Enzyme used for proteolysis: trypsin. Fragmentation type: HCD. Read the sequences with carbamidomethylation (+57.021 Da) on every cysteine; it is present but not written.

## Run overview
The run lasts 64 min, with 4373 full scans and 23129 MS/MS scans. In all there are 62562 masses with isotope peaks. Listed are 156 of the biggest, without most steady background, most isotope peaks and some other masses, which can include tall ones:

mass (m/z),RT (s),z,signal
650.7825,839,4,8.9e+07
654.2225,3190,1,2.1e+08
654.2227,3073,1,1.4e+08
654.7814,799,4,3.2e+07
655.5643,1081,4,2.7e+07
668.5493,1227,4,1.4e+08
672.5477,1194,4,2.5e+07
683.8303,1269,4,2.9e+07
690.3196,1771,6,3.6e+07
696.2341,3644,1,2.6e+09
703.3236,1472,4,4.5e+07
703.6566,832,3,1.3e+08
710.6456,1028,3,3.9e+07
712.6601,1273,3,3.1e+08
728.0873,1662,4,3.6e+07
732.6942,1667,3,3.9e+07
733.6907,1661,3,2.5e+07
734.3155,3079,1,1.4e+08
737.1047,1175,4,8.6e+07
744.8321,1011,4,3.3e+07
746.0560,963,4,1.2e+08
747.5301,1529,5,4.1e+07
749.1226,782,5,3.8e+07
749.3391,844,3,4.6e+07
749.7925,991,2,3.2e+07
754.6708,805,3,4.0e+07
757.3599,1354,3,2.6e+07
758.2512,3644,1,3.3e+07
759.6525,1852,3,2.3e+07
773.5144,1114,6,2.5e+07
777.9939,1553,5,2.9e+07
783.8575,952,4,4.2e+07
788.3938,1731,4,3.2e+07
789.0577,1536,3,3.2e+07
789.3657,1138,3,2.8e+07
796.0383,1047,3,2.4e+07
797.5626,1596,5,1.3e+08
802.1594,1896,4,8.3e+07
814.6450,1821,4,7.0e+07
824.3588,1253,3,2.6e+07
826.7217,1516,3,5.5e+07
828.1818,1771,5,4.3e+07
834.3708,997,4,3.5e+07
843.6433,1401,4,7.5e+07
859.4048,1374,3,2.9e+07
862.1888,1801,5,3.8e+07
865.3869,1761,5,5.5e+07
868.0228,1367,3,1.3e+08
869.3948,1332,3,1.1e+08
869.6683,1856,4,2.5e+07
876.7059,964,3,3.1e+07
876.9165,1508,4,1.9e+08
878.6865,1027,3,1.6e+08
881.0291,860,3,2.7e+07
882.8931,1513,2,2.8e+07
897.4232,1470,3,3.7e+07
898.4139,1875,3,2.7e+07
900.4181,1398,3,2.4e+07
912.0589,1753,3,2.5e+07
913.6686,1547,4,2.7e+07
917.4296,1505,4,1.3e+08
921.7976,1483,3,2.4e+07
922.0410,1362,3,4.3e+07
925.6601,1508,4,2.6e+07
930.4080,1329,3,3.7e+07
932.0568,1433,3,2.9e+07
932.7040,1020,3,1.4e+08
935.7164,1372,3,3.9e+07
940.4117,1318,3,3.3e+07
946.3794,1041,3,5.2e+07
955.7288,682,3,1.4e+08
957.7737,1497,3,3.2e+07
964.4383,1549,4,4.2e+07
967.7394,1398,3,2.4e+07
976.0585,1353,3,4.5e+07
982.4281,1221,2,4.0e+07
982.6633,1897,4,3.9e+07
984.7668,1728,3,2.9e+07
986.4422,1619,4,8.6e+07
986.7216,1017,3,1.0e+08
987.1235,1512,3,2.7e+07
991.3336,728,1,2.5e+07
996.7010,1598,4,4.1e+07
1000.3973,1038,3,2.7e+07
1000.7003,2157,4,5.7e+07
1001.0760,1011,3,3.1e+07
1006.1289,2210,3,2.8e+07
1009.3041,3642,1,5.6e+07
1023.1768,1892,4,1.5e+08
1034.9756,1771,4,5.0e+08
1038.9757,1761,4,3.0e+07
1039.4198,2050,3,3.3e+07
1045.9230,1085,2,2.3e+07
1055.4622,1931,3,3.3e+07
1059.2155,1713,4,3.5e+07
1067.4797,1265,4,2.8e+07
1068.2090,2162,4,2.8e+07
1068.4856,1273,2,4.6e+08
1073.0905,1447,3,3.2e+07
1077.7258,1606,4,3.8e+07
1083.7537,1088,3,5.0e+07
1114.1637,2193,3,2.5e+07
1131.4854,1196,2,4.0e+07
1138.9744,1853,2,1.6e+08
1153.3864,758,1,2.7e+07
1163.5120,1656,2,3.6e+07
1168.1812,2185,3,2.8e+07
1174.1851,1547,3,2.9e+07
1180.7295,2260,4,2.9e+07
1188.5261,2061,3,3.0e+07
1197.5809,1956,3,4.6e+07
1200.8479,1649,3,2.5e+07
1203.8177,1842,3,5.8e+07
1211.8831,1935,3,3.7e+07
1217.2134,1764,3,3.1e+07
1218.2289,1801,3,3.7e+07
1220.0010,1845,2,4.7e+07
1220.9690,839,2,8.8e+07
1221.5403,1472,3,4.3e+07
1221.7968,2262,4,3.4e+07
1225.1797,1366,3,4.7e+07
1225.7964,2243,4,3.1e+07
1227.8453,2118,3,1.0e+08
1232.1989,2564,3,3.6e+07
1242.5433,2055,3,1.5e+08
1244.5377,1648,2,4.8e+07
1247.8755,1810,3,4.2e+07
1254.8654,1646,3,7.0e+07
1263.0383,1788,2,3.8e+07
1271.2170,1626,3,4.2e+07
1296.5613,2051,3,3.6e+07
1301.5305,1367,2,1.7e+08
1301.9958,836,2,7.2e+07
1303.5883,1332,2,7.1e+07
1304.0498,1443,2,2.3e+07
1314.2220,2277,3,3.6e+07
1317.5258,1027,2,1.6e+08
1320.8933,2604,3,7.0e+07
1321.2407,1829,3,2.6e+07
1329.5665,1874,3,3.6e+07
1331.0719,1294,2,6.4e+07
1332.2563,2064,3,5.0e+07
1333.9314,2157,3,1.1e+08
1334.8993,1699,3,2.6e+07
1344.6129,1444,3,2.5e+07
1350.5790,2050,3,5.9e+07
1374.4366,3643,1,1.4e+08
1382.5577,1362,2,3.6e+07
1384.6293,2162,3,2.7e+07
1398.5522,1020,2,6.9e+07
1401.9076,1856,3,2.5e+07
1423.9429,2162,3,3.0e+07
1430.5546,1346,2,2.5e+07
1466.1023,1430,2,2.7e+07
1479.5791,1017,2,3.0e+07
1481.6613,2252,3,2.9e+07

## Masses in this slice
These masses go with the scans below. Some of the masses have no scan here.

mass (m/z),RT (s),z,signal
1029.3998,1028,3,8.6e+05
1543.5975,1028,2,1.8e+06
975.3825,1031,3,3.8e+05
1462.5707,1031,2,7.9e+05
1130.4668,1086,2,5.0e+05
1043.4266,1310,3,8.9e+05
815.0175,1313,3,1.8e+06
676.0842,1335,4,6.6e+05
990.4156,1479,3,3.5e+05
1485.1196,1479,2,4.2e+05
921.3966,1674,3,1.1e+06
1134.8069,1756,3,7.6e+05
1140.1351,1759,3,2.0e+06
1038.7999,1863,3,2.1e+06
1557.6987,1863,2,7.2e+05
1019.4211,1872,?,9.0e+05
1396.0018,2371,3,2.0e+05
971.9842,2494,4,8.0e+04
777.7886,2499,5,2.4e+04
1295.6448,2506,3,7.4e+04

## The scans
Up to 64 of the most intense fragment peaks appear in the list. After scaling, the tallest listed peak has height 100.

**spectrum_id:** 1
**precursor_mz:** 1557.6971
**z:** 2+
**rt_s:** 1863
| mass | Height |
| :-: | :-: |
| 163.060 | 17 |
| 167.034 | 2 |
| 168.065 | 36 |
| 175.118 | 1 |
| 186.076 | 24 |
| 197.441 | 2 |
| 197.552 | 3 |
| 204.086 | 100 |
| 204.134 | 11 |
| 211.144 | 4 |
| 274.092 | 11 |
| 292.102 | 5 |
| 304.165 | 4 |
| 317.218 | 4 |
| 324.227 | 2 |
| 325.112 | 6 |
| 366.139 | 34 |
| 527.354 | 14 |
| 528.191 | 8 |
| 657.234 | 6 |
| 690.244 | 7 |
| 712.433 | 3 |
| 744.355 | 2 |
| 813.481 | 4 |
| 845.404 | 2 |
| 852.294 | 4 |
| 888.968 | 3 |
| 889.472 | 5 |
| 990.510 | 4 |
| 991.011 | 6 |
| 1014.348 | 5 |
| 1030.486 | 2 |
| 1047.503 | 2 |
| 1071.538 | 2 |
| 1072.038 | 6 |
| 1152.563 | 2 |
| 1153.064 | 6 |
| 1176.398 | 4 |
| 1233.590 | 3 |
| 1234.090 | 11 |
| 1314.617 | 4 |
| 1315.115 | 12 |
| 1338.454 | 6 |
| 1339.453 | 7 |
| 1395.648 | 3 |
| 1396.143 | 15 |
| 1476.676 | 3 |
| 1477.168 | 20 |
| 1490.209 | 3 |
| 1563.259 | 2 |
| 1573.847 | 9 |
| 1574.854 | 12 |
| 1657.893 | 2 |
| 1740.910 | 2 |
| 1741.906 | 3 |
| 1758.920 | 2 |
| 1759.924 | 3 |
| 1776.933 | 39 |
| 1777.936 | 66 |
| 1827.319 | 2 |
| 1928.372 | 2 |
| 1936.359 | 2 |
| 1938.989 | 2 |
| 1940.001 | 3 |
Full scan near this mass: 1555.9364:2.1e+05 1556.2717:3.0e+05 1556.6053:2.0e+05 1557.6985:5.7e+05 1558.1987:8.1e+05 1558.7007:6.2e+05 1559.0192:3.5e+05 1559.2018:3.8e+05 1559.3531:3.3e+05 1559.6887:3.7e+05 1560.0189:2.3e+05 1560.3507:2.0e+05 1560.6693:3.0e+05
Identified fragments: 204.13 = y2, 317.22 = y3, 527.35 = y5, 712.43 = y7, 813.48 = y8, 304.17 = b3, 1047.50 = b10, 744.36 = b7-NH3, 845.40 = b8-NH3, 1030.49 = b10-NH3, 168.07 = oxonium HexNAc-2H2O, 186.08 = oxonium HexNAc-H2O, 204.09 = oxonium HexNAc, 366.14 = oxonium HexHexNAc, 528.19 = oxonium Hex2HexNAc, 888.97 = Y1^2, 990.51 = Y2^2, 1071.54 = Y3^2, 1152.56 = Y4^2, 1233.59 = Y5^2, 1573.85 = Y0, 1776.93 = Y1, 211.14 = internal PL, 324.23 = internal PLI, 889.47 = Y1^2 13C, 991.01 = Y2^2 13C, 1153.06 = Y4^2 13C, 1574.85 = Y0 13C, 1777.94 = Y1 13C
Rank 1: GVFITNETGQPLIGK carrying about 1541 Da of N-glycan of unsettled composition, good

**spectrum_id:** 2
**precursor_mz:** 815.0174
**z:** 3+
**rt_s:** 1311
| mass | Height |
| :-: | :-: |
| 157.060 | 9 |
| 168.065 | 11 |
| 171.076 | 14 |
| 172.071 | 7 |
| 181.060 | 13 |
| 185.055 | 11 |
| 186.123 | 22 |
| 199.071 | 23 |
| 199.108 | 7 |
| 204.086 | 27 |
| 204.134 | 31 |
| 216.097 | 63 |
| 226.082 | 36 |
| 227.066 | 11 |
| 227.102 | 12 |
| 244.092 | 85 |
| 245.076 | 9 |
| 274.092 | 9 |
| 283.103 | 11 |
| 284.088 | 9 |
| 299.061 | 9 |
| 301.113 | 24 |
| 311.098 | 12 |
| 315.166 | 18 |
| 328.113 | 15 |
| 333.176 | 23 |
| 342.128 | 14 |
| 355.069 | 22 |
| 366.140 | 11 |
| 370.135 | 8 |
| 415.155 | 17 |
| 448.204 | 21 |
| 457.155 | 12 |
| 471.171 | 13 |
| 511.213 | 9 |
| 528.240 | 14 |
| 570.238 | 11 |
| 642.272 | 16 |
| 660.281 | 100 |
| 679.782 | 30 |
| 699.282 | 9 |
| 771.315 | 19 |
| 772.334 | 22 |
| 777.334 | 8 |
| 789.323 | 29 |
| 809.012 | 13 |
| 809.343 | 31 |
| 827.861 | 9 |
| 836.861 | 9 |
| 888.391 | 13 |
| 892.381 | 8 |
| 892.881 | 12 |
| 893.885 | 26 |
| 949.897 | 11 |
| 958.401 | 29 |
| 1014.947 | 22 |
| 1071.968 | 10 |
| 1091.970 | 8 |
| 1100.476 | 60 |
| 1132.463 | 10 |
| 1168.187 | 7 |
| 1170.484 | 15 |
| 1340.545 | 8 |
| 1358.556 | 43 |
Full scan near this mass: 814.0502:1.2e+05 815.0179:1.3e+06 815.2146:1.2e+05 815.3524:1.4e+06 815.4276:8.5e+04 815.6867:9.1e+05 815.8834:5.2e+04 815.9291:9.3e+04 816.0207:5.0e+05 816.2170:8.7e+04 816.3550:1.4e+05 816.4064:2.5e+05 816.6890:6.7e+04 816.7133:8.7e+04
Identified fragments: 204.13 = y2, 333.18 = y3, 448.20 = y4, 660.28 = y6, 789.32 = y7, 888.39 = y8, 1132.46 = y10, 1358.56 = y12, 679.78 = y12^2, 772.33 = y14^2, 836.86 = y15^2, 893.89 = y16^2, 958.40 = y17^2, 1014.95 = y18^2, 1071.97 = y19^2, 1100.48 = y20^2, 244.09 = b2, 301.11 = b3, 415.16 = b4, 528.24 = b5, 827.86 = b15^2, 892.38 = b16^2, 186.12 = y2-H2O, 315.17 = y3-H2O, 642.27 = y6-H2O, 1340.55 = y12-H2O, 949.90 = y17-NH3^2, 1091.97 = y20-NH3^2, 226.08 = b2-H2O, 227.07 = b2-NH3, 283.10 = b3-H2O, 284.09 = b3-NH3, 511.21 = b5-NH3, 216.10 = a2, 809.01 = precursor-H2O^3, 809.34 = precursor-NH3^3, 172.07 = internal GN, 199.11 = internal PE-CO, 227.10 = internal PE, 245.08 = internal ED, 328.11 = internal PDD, 342.13 = internal PED, 457.16 = internal EPDD, 471.17 = internal PEDE, 570.24 = internal PEDEV, 699.28 = internal PEDEVE, 892.88 = b16^2 13C
Rank 1: NEGNLENEGKPEDEVEPDDEGK, firm

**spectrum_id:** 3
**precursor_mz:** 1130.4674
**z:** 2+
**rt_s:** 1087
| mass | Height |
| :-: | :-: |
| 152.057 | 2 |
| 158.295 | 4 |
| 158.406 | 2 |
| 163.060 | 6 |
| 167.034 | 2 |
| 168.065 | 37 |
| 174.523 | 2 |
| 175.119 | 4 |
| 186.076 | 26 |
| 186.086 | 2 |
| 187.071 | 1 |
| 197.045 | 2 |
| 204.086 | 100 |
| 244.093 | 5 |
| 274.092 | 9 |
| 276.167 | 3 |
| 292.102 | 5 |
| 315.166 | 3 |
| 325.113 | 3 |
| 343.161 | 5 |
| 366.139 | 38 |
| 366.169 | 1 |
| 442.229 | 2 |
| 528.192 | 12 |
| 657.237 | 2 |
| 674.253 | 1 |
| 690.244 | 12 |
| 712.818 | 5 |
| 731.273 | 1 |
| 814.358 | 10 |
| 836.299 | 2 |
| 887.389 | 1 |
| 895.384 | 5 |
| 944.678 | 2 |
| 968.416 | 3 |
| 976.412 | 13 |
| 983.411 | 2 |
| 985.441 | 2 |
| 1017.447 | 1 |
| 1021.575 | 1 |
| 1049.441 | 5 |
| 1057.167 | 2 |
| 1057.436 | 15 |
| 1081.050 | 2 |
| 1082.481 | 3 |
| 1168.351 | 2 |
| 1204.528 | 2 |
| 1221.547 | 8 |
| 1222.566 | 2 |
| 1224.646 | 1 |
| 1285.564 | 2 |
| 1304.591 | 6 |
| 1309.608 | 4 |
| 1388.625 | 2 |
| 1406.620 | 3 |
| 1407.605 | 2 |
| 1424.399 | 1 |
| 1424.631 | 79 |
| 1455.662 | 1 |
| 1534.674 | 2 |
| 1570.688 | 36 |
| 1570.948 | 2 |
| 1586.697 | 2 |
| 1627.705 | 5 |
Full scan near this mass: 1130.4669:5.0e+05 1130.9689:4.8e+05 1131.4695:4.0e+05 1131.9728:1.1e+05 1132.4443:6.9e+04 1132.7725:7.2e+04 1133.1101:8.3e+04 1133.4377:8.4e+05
Identified fragments: 175.12 = y1, 276.17 = y2, 187.07 = b2, 244.09 = b3, 343.16 = b4, 442.23 = b5, 315.17 = a4, 168.07 = oxonium HexNAc-2H2O, 186.08 = oxonium HexNAc-H2O, 204.09 = oxonium HexNAc, 366.14 = oxonium HexHexNAc, 528.19 = oxonium Hex2HexNAc, 712.82 = Y1^2, 814.36 = Y2^2, 887.39 = Y2+Fuc^2, 895.38 = Y3^2, 976.41 = Y4^2, 1057.44 = Y5^2, 1221.55 = Y0, 1424.63 = Y1, 1570.69 = Y1+Fuc, 1627.71 = Y2
Rank 1: DAGVVCTNETR carrying about 1038 Da of N-glycan of unsettled composition, good

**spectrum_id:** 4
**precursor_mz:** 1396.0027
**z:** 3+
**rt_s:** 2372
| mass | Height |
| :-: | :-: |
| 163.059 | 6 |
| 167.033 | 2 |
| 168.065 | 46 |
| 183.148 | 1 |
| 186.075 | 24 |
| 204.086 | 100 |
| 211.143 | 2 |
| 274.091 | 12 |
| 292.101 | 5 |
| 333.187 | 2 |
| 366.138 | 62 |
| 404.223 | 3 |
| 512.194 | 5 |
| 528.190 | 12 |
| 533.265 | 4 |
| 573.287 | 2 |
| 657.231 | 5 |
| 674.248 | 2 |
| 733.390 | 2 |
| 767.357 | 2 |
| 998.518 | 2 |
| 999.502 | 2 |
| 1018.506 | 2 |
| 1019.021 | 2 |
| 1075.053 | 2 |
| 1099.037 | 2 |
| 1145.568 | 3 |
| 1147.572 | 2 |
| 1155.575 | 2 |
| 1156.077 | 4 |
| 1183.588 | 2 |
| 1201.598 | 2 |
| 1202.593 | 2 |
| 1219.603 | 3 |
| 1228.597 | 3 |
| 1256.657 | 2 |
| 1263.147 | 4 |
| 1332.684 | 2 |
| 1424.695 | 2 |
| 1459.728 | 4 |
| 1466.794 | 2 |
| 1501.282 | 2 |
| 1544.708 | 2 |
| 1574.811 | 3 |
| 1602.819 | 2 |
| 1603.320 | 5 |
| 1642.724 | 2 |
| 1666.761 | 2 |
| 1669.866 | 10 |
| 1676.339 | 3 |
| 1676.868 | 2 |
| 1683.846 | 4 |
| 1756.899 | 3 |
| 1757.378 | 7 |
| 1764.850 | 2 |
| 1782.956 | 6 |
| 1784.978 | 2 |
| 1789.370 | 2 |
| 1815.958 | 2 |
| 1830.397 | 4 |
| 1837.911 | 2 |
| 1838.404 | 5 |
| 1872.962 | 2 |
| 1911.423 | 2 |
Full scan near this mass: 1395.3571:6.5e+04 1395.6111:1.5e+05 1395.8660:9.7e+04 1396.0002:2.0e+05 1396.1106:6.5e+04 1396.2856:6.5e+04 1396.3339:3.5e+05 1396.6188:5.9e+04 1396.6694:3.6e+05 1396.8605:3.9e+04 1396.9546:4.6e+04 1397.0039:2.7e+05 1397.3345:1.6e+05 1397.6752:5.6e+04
Identified fragments: -
Rank 1: not identified

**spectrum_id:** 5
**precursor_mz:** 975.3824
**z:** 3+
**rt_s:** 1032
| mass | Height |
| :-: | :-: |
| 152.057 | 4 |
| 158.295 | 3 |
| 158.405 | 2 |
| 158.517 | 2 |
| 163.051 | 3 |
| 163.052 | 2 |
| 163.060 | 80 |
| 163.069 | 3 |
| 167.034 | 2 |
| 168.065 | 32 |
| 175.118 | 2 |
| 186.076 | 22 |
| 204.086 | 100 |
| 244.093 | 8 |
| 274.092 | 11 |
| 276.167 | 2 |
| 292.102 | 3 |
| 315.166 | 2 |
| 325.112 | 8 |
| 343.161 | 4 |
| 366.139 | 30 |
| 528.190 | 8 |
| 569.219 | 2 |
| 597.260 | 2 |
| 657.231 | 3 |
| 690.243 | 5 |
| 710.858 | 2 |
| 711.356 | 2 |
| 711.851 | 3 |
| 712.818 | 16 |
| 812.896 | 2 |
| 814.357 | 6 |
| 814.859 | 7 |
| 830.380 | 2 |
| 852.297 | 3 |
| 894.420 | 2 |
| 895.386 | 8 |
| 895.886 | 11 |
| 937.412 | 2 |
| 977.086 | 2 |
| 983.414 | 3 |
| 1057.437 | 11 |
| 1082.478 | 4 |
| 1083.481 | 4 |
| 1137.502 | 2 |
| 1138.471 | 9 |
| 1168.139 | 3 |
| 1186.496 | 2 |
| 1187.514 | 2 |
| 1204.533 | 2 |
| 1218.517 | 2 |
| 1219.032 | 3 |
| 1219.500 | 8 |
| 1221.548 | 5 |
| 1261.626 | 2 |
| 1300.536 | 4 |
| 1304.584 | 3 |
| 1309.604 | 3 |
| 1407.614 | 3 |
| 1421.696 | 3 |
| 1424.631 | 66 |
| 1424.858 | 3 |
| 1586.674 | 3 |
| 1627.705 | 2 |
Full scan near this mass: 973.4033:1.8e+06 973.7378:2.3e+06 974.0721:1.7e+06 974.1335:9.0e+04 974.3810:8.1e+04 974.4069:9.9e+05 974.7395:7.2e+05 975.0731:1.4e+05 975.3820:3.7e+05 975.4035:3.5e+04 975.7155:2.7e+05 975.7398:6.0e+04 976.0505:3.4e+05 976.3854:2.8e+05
Identified fragments: 175.12 = y1, 276.17 = y2, 244.09 = b3, 343.16 = b4, 315.17 = a4, 168.07 = oxonium HexNAc-2H2O, 186.08 = oxonium HexNAc-H2O, 204.09 = oxonium HexNAc, 366.14 = oxonium HexHexNAc, 528.19 = oxonium Hex2HexNAc, 597.26 = Y3^3, 712.82 = Y1^2, 814.36 = Y2^2, 895.39 = Y3^2, 1057.44 = Y5^2, 1221.55 = Y0, 1424.63 = Y1, 1627.71 = Y2, 814.86 = Y2^2 13C, 895.89 = Y3^2 13C
Rank 1: DAGVVCTNETR plus an N-glycan near 1703 Da; its composition is open, good

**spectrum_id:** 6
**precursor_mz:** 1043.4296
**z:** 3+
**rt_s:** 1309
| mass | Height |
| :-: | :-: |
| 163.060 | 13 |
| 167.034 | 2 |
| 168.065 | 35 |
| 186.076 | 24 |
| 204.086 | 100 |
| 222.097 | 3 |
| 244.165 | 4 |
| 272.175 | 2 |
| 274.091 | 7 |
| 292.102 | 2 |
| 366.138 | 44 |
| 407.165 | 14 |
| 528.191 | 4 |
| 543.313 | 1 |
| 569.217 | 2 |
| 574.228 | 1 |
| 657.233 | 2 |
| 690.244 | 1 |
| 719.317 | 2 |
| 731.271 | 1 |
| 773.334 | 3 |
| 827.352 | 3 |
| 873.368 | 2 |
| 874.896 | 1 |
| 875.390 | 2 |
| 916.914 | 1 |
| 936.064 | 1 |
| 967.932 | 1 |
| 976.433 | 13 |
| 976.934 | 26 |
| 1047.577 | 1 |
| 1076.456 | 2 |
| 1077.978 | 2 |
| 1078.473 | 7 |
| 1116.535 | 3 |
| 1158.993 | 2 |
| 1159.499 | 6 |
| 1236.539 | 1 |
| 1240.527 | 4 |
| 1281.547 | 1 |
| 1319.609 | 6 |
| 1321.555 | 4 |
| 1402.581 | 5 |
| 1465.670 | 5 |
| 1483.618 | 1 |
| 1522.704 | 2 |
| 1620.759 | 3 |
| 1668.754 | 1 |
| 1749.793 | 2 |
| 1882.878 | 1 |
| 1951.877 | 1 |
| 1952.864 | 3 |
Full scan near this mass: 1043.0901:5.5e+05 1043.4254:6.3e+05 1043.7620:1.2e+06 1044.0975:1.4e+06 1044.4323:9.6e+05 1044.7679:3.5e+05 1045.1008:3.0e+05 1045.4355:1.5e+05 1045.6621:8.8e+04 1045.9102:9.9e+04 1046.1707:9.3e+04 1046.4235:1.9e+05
Identified fragments: -
Rank 1: no confident match

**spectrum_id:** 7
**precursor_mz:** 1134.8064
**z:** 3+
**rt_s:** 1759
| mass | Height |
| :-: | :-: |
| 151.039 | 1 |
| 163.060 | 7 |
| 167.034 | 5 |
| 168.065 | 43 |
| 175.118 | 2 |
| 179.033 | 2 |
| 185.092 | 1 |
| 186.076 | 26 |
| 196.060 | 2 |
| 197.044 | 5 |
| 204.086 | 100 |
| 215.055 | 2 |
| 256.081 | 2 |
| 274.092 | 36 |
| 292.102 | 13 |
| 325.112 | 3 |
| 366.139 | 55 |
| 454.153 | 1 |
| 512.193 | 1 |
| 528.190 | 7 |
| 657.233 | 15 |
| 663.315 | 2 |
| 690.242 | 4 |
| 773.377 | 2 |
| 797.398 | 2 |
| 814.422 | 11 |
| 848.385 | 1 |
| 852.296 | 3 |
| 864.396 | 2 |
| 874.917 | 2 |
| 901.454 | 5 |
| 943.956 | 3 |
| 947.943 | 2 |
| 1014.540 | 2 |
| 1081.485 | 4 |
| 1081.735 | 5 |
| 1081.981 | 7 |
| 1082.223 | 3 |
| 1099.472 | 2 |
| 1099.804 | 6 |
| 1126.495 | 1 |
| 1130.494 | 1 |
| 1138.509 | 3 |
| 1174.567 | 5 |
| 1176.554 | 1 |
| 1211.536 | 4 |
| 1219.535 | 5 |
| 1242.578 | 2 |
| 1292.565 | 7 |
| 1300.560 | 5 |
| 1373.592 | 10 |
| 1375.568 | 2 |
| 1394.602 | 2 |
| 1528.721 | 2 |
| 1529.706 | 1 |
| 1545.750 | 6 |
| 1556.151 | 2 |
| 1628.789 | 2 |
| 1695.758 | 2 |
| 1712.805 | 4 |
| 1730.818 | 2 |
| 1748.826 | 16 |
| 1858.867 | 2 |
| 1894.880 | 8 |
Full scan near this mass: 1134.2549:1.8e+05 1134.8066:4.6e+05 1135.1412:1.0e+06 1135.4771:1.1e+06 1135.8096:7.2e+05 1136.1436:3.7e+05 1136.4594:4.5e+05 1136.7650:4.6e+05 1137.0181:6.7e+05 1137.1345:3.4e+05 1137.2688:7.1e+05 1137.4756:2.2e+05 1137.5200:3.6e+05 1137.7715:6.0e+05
Identified fragments: 175.12 = y1, 814.42 = y7, 901.45 = y8, 1014.54 = y9, 1174.57 = y10, 797.40 = y7-NH3, 168.07 = oxonium HexNAc-2H2O, 186.08 = oxonium HexNAc-H2O, 204.09 = oxonium HexNAc, 274.09 = oxonium NeuAc-H2O, 292.10 = oxonium NeuAc, 366.14 = oxonium HexHexNAc, 512.19 = oxonium HexHexNAcFuc, 528.19 = oxonium Hex2HexNAc, 657.23 = oxonium HexHexNAcNeuAc, 773.38 = Y0^2, 874.92 = Y1^2, 947.94 = Y1+Fuc^2, 1138.51 = Y4^2, 1219.54 = Y5^2, 1545.75 = Y0, 1748.83 = Y1, 1894.88 = Y1+Fuc, 185.09 = internal SP
Rank 1: N[Glycan:HexNAc3Hex5Fuc1NeuAc1]GTVCLSPPCTLAR, good

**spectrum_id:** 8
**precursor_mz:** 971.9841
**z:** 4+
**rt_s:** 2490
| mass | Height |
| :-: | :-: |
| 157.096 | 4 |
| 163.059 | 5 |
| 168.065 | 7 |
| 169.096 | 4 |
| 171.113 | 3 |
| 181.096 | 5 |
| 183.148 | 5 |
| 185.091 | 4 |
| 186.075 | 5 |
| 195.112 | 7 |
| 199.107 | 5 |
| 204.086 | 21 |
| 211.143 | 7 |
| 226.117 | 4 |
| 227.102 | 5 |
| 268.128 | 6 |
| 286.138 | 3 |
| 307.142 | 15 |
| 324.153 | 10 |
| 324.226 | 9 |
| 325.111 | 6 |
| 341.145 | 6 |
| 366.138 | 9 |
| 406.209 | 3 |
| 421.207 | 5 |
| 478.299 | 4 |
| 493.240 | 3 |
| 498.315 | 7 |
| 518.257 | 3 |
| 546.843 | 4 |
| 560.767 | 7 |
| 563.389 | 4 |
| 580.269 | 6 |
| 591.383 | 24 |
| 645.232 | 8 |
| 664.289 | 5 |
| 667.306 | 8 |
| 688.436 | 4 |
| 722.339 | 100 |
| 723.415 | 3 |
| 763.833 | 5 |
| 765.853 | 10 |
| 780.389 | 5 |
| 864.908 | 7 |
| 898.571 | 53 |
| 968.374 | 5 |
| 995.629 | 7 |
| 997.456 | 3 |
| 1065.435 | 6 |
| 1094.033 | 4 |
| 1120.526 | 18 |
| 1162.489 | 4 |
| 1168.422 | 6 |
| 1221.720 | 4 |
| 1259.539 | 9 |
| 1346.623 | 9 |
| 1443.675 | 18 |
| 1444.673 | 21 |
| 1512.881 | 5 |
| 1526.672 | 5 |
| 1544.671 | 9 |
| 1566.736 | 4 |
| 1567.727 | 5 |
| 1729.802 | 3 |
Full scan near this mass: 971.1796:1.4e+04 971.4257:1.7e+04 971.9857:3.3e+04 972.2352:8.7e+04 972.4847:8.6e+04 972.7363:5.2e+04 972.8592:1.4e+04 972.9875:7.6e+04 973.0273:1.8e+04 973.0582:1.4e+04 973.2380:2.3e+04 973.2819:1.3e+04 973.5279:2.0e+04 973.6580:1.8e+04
Identified fragments: 307.14 = y2, 406.21 = y3, 493.24 = y4, 580.27 = y5, 667.31 = y6, 780.39 = y7, 1120.53 = y10, 560.77 = y10^2, 1346.62 = y12, 1443.68 = y13, 722.34 = y13^2, 765.85 = y14^2, 864.91 = y16^2, 169.10 = b2, 478.30 = b5, 591.38 = b6, 688.44 = b7, 898.57 = b9, 995.63 = b10, 1512.88 = b15, 563.39 = a6, 157.10 = internal SP-CO, 171.11 = internal PT-CO, 181.10 = internal PT-H2O, 183.15 = internal PL-CO, 185.09 = internal SP, 195.11 = internal PP, 199.11 = internal PT, 211.14 = internal PL, 226.12 = internal PQ, 227.10 = internal PE, 268.13 = internal PTS-H2O, 286.14 = internal PTS, 324.15 = internal PPE, 324.23 = internal PLL, 341.15 = internal PQD, 421.21 = internal PPPE, 518.26 = internal PPPPE, 645.23 = internal PESSED, 664.29 = internal PPEPQD, 1444.67 = y13 13C
Rank 1: APVPLLPPLPPPPPEPESSEDPTSPPEPQDLSSSVCK, firm

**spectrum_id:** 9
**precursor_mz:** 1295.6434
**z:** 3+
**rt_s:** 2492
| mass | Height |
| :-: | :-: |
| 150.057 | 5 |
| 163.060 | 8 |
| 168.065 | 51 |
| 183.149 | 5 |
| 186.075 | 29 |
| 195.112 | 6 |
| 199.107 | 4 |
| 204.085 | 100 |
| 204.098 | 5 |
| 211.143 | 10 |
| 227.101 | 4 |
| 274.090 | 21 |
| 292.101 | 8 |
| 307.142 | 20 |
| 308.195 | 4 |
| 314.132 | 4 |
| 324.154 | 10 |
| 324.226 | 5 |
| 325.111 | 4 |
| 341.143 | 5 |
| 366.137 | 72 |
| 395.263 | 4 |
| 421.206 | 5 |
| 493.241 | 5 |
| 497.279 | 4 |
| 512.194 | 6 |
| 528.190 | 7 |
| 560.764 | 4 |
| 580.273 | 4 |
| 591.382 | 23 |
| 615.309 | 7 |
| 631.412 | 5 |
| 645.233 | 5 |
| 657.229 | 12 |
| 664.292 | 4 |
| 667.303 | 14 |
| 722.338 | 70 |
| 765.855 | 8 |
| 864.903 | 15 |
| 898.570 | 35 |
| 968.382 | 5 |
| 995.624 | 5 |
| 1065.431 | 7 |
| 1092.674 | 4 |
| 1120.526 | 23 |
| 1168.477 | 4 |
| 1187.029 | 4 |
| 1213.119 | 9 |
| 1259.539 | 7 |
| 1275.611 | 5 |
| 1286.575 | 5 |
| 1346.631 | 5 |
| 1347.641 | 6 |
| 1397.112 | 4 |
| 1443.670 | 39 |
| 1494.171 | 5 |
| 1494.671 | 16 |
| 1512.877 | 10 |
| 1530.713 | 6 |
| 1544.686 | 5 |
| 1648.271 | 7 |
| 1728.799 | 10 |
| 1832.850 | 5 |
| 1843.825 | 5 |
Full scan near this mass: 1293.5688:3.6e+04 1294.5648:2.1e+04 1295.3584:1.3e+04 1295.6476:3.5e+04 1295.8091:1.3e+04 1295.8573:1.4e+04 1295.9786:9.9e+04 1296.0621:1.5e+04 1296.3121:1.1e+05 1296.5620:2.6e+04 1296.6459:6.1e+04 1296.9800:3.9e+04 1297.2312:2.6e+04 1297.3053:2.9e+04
Same neutral mass as scan 8, in a different charge state and at about the same time. Shared peaks include scan 8's y6, y10, y10^2, y12, y13, y13^2, y14^2 and y16^2.
Identified fragments: 307.14 = y2, 493.24 = y4, 580.27 = y5, 667.30 = y6, 1120.53 = y10, 560.76 = y10^2, 1346.63 = y12, 1443.67 = y13, 722.34 = y13^2, 1530.71 = y14, 765.86 = y14^2, 1728.80 = y16, 864.90 = y16^2, 1843.83 = y17, 1397.11 = y26^2, 1494.17 = y28^2, 591.38 = b6, 898.57 = b9, 995.62 = b10, 1092.67 = b11, 1512.88 = b15, 308.20 = internal LPP, 314.13 = internal PES, 324.15 = internal PPE, 324.23 = internal PLL, 341.14 = internal PQD, 421.21 = internal PPPE, 615.31 = internal PPPPPE, 631.41 = internal PLLPPL, 645.23 = internal PESSED, 664.29 = internal PPEPQD, 1347.64 = y12 13C, 1494.67 = y28^2 13C
Rank 1: APVPLLPPLPPPPPEPESSEDPTSPPEPQDLSSSVCK, good

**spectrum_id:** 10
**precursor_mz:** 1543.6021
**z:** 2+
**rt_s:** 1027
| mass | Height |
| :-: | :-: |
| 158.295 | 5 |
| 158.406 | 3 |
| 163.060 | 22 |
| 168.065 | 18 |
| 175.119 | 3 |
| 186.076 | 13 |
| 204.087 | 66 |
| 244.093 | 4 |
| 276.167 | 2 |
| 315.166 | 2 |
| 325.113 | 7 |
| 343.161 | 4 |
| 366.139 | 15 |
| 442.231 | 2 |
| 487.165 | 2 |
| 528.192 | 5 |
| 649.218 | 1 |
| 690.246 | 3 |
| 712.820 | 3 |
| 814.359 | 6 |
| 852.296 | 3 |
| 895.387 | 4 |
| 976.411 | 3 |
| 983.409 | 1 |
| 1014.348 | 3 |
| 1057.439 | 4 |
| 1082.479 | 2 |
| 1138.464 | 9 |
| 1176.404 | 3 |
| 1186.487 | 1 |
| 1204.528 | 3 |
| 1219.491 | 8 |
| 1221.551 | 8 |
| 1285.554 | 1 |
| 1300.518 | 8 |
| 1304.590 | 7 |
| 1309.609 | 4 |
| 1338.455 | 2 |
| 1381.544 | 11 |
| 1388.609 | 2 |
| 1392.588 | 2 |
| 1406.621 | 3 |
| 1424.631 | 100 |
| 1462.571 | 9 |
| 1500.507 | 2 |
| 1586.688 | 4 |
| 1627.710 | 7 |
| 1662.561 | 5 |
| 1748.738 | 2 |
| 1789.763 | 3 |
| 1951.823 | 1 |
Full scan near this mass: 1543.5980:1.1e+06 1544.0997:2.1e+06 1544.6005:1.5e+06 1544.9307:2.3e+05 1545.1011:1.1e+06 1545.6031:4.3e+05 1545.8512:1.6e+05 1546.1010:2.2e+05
Identified fragments: 175.12 = y1, 276.17 = y2, 244.09 = b3, 343.16 = b4, 442.23 = b5, 315.17 = a4, 168.07 = oxonium HexNAc-2H2O, 186.08 = oxonium HexNAc-H2O, 204.09 = oxonium HexNAc, 366.14 = oxonium HexHexNAc, 528.19 = oxonium Hex2HexNAc, 712.82 = Y1^2, 814.36 = Y2^2, 895.39 = Y3^2, 976.41 = Y4^2, 1057.44 = Y5^2, 1221.55 = Y0, 1424.63 = Y1, 1627.71 = Y2, 1789.76 = Y3, 1951.82 = Y4
Rank 1: DAGVVCTN[Glycan:HexNAc2Hex9]ETR, good

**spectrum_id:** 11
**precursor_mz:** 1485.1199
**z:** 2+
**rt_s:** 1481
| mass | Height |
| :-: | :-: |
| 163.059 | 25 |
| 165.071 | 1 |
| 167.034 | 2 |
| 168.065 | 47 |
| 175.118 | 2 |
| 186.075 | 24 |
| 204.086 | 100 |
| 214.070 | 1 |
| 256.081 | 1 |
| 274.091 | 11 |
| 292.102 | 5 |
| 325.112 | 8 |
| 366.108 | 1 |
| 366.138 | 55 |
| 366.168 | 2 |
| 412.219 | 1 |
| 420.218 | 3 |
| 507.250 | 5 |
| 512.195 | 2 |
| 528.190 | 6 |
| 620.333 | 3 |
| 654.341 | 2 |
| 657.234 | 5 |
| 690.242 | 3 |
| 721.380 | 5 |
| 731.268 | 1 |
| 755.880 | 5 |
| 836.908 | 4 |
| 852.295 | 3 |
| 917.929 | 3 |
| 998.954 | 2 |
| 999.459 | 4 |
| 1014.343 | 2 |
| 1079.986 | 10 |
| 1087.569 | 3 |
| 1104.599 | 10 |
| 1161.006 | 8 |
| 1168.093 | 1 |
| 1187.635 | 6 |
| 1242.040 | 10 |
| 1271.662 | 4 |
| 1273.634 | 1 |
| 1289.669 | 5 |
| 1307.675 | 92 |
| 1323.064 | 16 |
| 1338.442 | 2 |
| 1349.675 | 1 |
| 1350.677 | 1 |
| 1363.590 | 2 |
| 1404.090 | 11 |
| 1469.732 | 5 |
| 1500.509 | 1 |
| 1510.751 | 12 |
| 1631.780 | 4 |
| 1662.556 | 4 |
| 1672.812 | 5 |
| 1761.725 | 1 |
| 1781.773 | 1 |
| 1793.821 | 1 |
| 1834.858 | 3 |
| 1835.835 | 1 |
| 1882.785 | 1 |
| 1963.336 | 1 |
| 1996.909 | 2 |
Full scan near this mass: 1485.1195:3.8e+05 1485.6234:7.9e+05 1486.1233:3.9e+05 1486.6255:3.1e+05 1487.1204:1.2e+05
Identified fragments: 175.12 = y1, 420.22 = y4, 507.25 = y5, 620.33 = y6, 721.38 = y7, 168.07 = oxonium HexNAc-2H2O, 186.08 = oxonium HexNAc-H2O, 204.09 = oxonium HexNAc, 366.14 = oxonium HexHexNAc, 528.19 = oxonium Hex2HexNAc, 654.34 = Y1^2, 755.88 = Y2^2, 836.91 = Y3^2, 917.93 = Y4^2, 998.95 = Y5^2, 1104.60 = Y0, 1307.68 = Y1, 1510.75 = Y2, 1672.81 = Y3, 1834.86 = Y4, 1996.91 = Y5, 999.46 = Y5^2 13C
Rank 1: GLNVTLSSTGR with an N-glycan of about 1865 Da, composition not settled, good

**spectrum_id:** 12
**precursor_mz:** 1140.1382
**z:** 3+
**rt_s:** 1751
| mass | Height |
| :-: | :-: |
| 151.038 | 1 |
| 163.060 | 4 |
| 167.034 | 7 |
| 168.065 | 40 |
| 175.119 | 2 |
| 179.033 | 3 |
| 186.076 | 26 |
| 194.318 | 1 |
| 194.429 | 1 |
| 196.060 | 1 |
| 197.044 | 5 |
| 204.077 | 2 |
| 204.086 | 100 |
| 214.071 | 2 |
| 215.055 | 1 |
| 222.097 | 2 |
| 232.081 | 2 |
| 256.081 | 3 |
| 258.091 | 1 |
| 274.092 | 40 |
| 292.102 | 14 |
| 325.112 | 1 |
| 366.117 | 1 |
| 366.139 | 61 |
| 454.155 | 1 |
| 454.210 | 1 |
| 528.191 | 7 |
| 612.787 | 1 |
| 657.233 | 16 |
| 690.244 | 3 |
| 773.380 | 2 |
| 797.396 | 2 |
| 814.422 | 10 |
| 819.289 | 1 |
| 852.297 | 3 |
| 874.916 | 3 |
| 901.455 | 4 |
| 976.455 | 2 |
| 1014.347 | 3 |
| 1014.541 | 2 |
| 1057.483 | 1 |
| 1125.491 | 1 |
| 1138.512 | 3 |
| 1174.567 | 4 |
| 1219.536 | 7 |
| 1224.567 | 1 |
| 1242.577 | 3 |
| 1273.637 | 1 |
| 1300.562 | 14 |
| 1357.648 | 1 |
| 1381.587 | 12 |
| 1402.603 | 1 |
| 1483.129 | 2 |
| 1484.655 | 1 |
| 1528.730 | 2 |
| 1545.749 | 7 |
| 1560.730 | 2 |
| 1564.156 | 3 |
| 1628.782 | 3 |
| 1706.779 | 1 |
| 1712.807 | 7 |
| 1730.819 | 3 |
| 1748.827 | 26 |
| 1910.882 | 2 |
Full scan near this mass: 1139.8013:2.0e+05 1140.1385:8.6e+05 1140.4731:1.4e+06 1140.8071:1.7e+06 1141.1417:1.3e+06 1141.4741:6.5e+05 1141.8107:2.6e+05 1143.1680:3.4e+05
Identified fragments: 175.12 = y1, 814.42 = y7, 901.46 = y8, 1014.54 = y9, 1174.57 = y10, 1273.64 = y11, 797.40 = y7-NH3, 1357.65 = y12-NH3, 168.07 = oxonium HexNAc-2H2O, 186.08 = oxonium HexNAc-H2O, 204.09 = oxonium HexNAc, 274.09 = oxonium NeuAc-H2O, 292.10 = oxonium NeuAc, 366.14 = oxonium HexHexNAc, 528.19 = oxonium Hex2HexNAc, 657.23 = oxonium HexHexNAcNeuAc, 773.38 = Y0^2, 874.92 = Y1^2, 976.46 = Y2^2, 1057.48 = Y3^2, 1138.51 = Y4^2, 1219.54 = Y5^2, 1545.75 = Y0, 1748.83 = Y1, 258.09 = internal PC
Rank 1: N[Glycan:HexNAc3Hex6NeuAc1]GTVCLSPPCTLAR, good

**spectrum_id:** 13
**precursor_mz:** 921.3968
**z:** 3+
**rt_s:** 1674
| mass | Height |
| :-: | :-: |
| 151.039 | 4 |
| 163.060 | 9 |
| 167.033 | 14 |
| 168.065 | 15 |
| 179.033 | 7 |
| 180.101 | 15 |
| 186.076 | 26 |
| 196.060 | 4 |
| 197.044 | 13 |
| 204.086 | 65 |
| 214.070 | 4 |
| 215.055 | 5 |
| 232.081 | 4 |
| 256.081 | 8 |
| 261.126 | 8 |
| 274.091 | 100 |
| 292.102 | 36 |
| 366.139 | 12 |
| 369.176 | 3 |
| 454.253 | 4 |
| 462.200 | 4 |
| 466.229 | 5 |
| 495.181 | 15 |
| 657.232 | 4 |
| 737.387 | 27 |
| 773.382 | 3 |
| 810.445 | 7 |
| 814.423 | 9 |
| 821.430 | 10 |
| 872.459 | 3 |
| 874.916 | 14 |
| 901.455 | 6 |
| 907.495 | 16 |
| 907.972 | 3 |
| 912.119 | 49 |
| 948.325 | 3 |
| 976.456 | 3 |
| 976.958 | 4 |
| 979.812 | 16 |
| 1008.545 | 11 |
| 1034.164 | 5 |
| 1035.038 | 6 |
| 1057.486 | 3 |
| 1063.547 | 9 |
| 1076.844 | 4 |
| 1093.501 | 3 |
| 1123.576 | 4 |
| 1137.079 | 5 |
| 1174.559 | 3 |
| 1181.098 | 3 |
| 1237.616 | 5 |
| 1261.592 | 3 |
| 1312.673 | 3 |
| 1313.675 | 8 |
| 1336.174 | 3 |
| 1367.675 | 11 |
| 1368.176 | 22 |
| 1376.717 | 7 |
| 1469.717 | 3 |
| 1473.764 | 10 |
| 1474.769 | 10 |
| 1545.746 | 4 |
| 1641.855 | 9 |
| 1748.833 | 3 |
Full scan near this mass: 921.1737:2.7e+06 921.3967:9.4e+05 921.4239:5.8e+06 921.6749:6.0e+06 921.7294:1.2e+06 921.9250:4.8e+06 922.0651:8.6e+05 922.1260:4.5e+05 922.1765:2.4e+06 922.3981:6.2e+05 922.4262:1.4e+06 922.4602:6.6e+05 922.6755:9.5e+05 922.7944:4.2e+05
Identified fragments: 814.42 = y7, 901.46 = y8, 1174.56 = y10, 168.07 = oxonium HexNAc-2H2O, 186.08 = oxonium HexNAc-H2O, 204.09 = oxonium HexNAc, 366.14 = oxonium HexHexNAc, 773.38 = Y0^2, 874.92 = Y1^2, 976.46 = Y2^2, 1057.49 = Y3^2, 1545.75 = Y0, 1748.83 = Y1, 976.96 = Y2^2 13C
Rank 1: NGTVCLSPPCTLAR plus an N-glycan near 1216 Da; its composition is open, good

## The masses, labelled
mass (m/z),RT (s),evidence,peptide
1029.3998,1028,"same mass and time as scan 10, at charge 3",DAGVVCTN[Glycan:HexNAc2Hex9]ETR
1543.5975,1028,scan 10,DAGVVCTN[Glycan:HexNAc2Hex9]ETR
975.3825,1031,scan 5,DAGVVCTNETR plus an N-glycan near 1703 Da; its composition is open
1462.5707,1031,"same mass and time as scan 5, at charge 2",DAGVVCTNETR plus an N-glycan near 1703 Da; its composition is open
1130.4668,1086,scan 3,"DAGVVCTNETR with an N-glycan of about 1038 Da, composition not settled"
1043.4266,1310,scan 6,unlabelled
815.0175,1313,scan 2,NEGNLENEGKPEDEVEPDDEGK
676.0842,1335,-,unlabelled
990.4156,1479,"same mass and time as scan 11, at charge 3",GLNVTLSSTGR plus an N-glycan near 1865 Da; its composition is open
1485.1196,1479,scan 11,GLNVTLSSTGR plus an N-glycan near 1865 Da; its composition is open
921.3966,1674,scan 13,NGTVCLSPPCTLAR carrying about 1216 Da of N-glycan of unsettled composition
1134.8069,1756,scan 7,N[Glycan:HexNAc3Hex5Fuc1NeuAc1]GTVCLSPPCTLAR
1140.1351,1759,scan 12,N[Glycan:HexNAc3Hex6NeuAc1]GTVCLSPPCTLAR
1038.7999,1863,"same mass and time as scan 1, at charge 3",GVFITNETGQPLIGK plus an N-glycan near 1541 Da; its composition is open
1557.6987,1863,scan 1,GVFITNETGQPLIGK carrying about 1541 Da of N-glycan of unsettled composition
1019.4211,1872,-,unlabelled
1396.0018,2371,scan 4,unlabelled
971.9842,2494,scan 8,APVPLLPPLPPPPPEPESSEDPTSPPEPQDLSSSVCK
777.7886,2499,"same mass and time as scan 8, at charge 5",APVPLLPPLPPPPPEPESSEDPTSPPEPQDLSSSVCK
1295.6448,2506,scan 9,APVPLLPPLPPPPPEPESSEDPTSPPEPQDLSSSVCK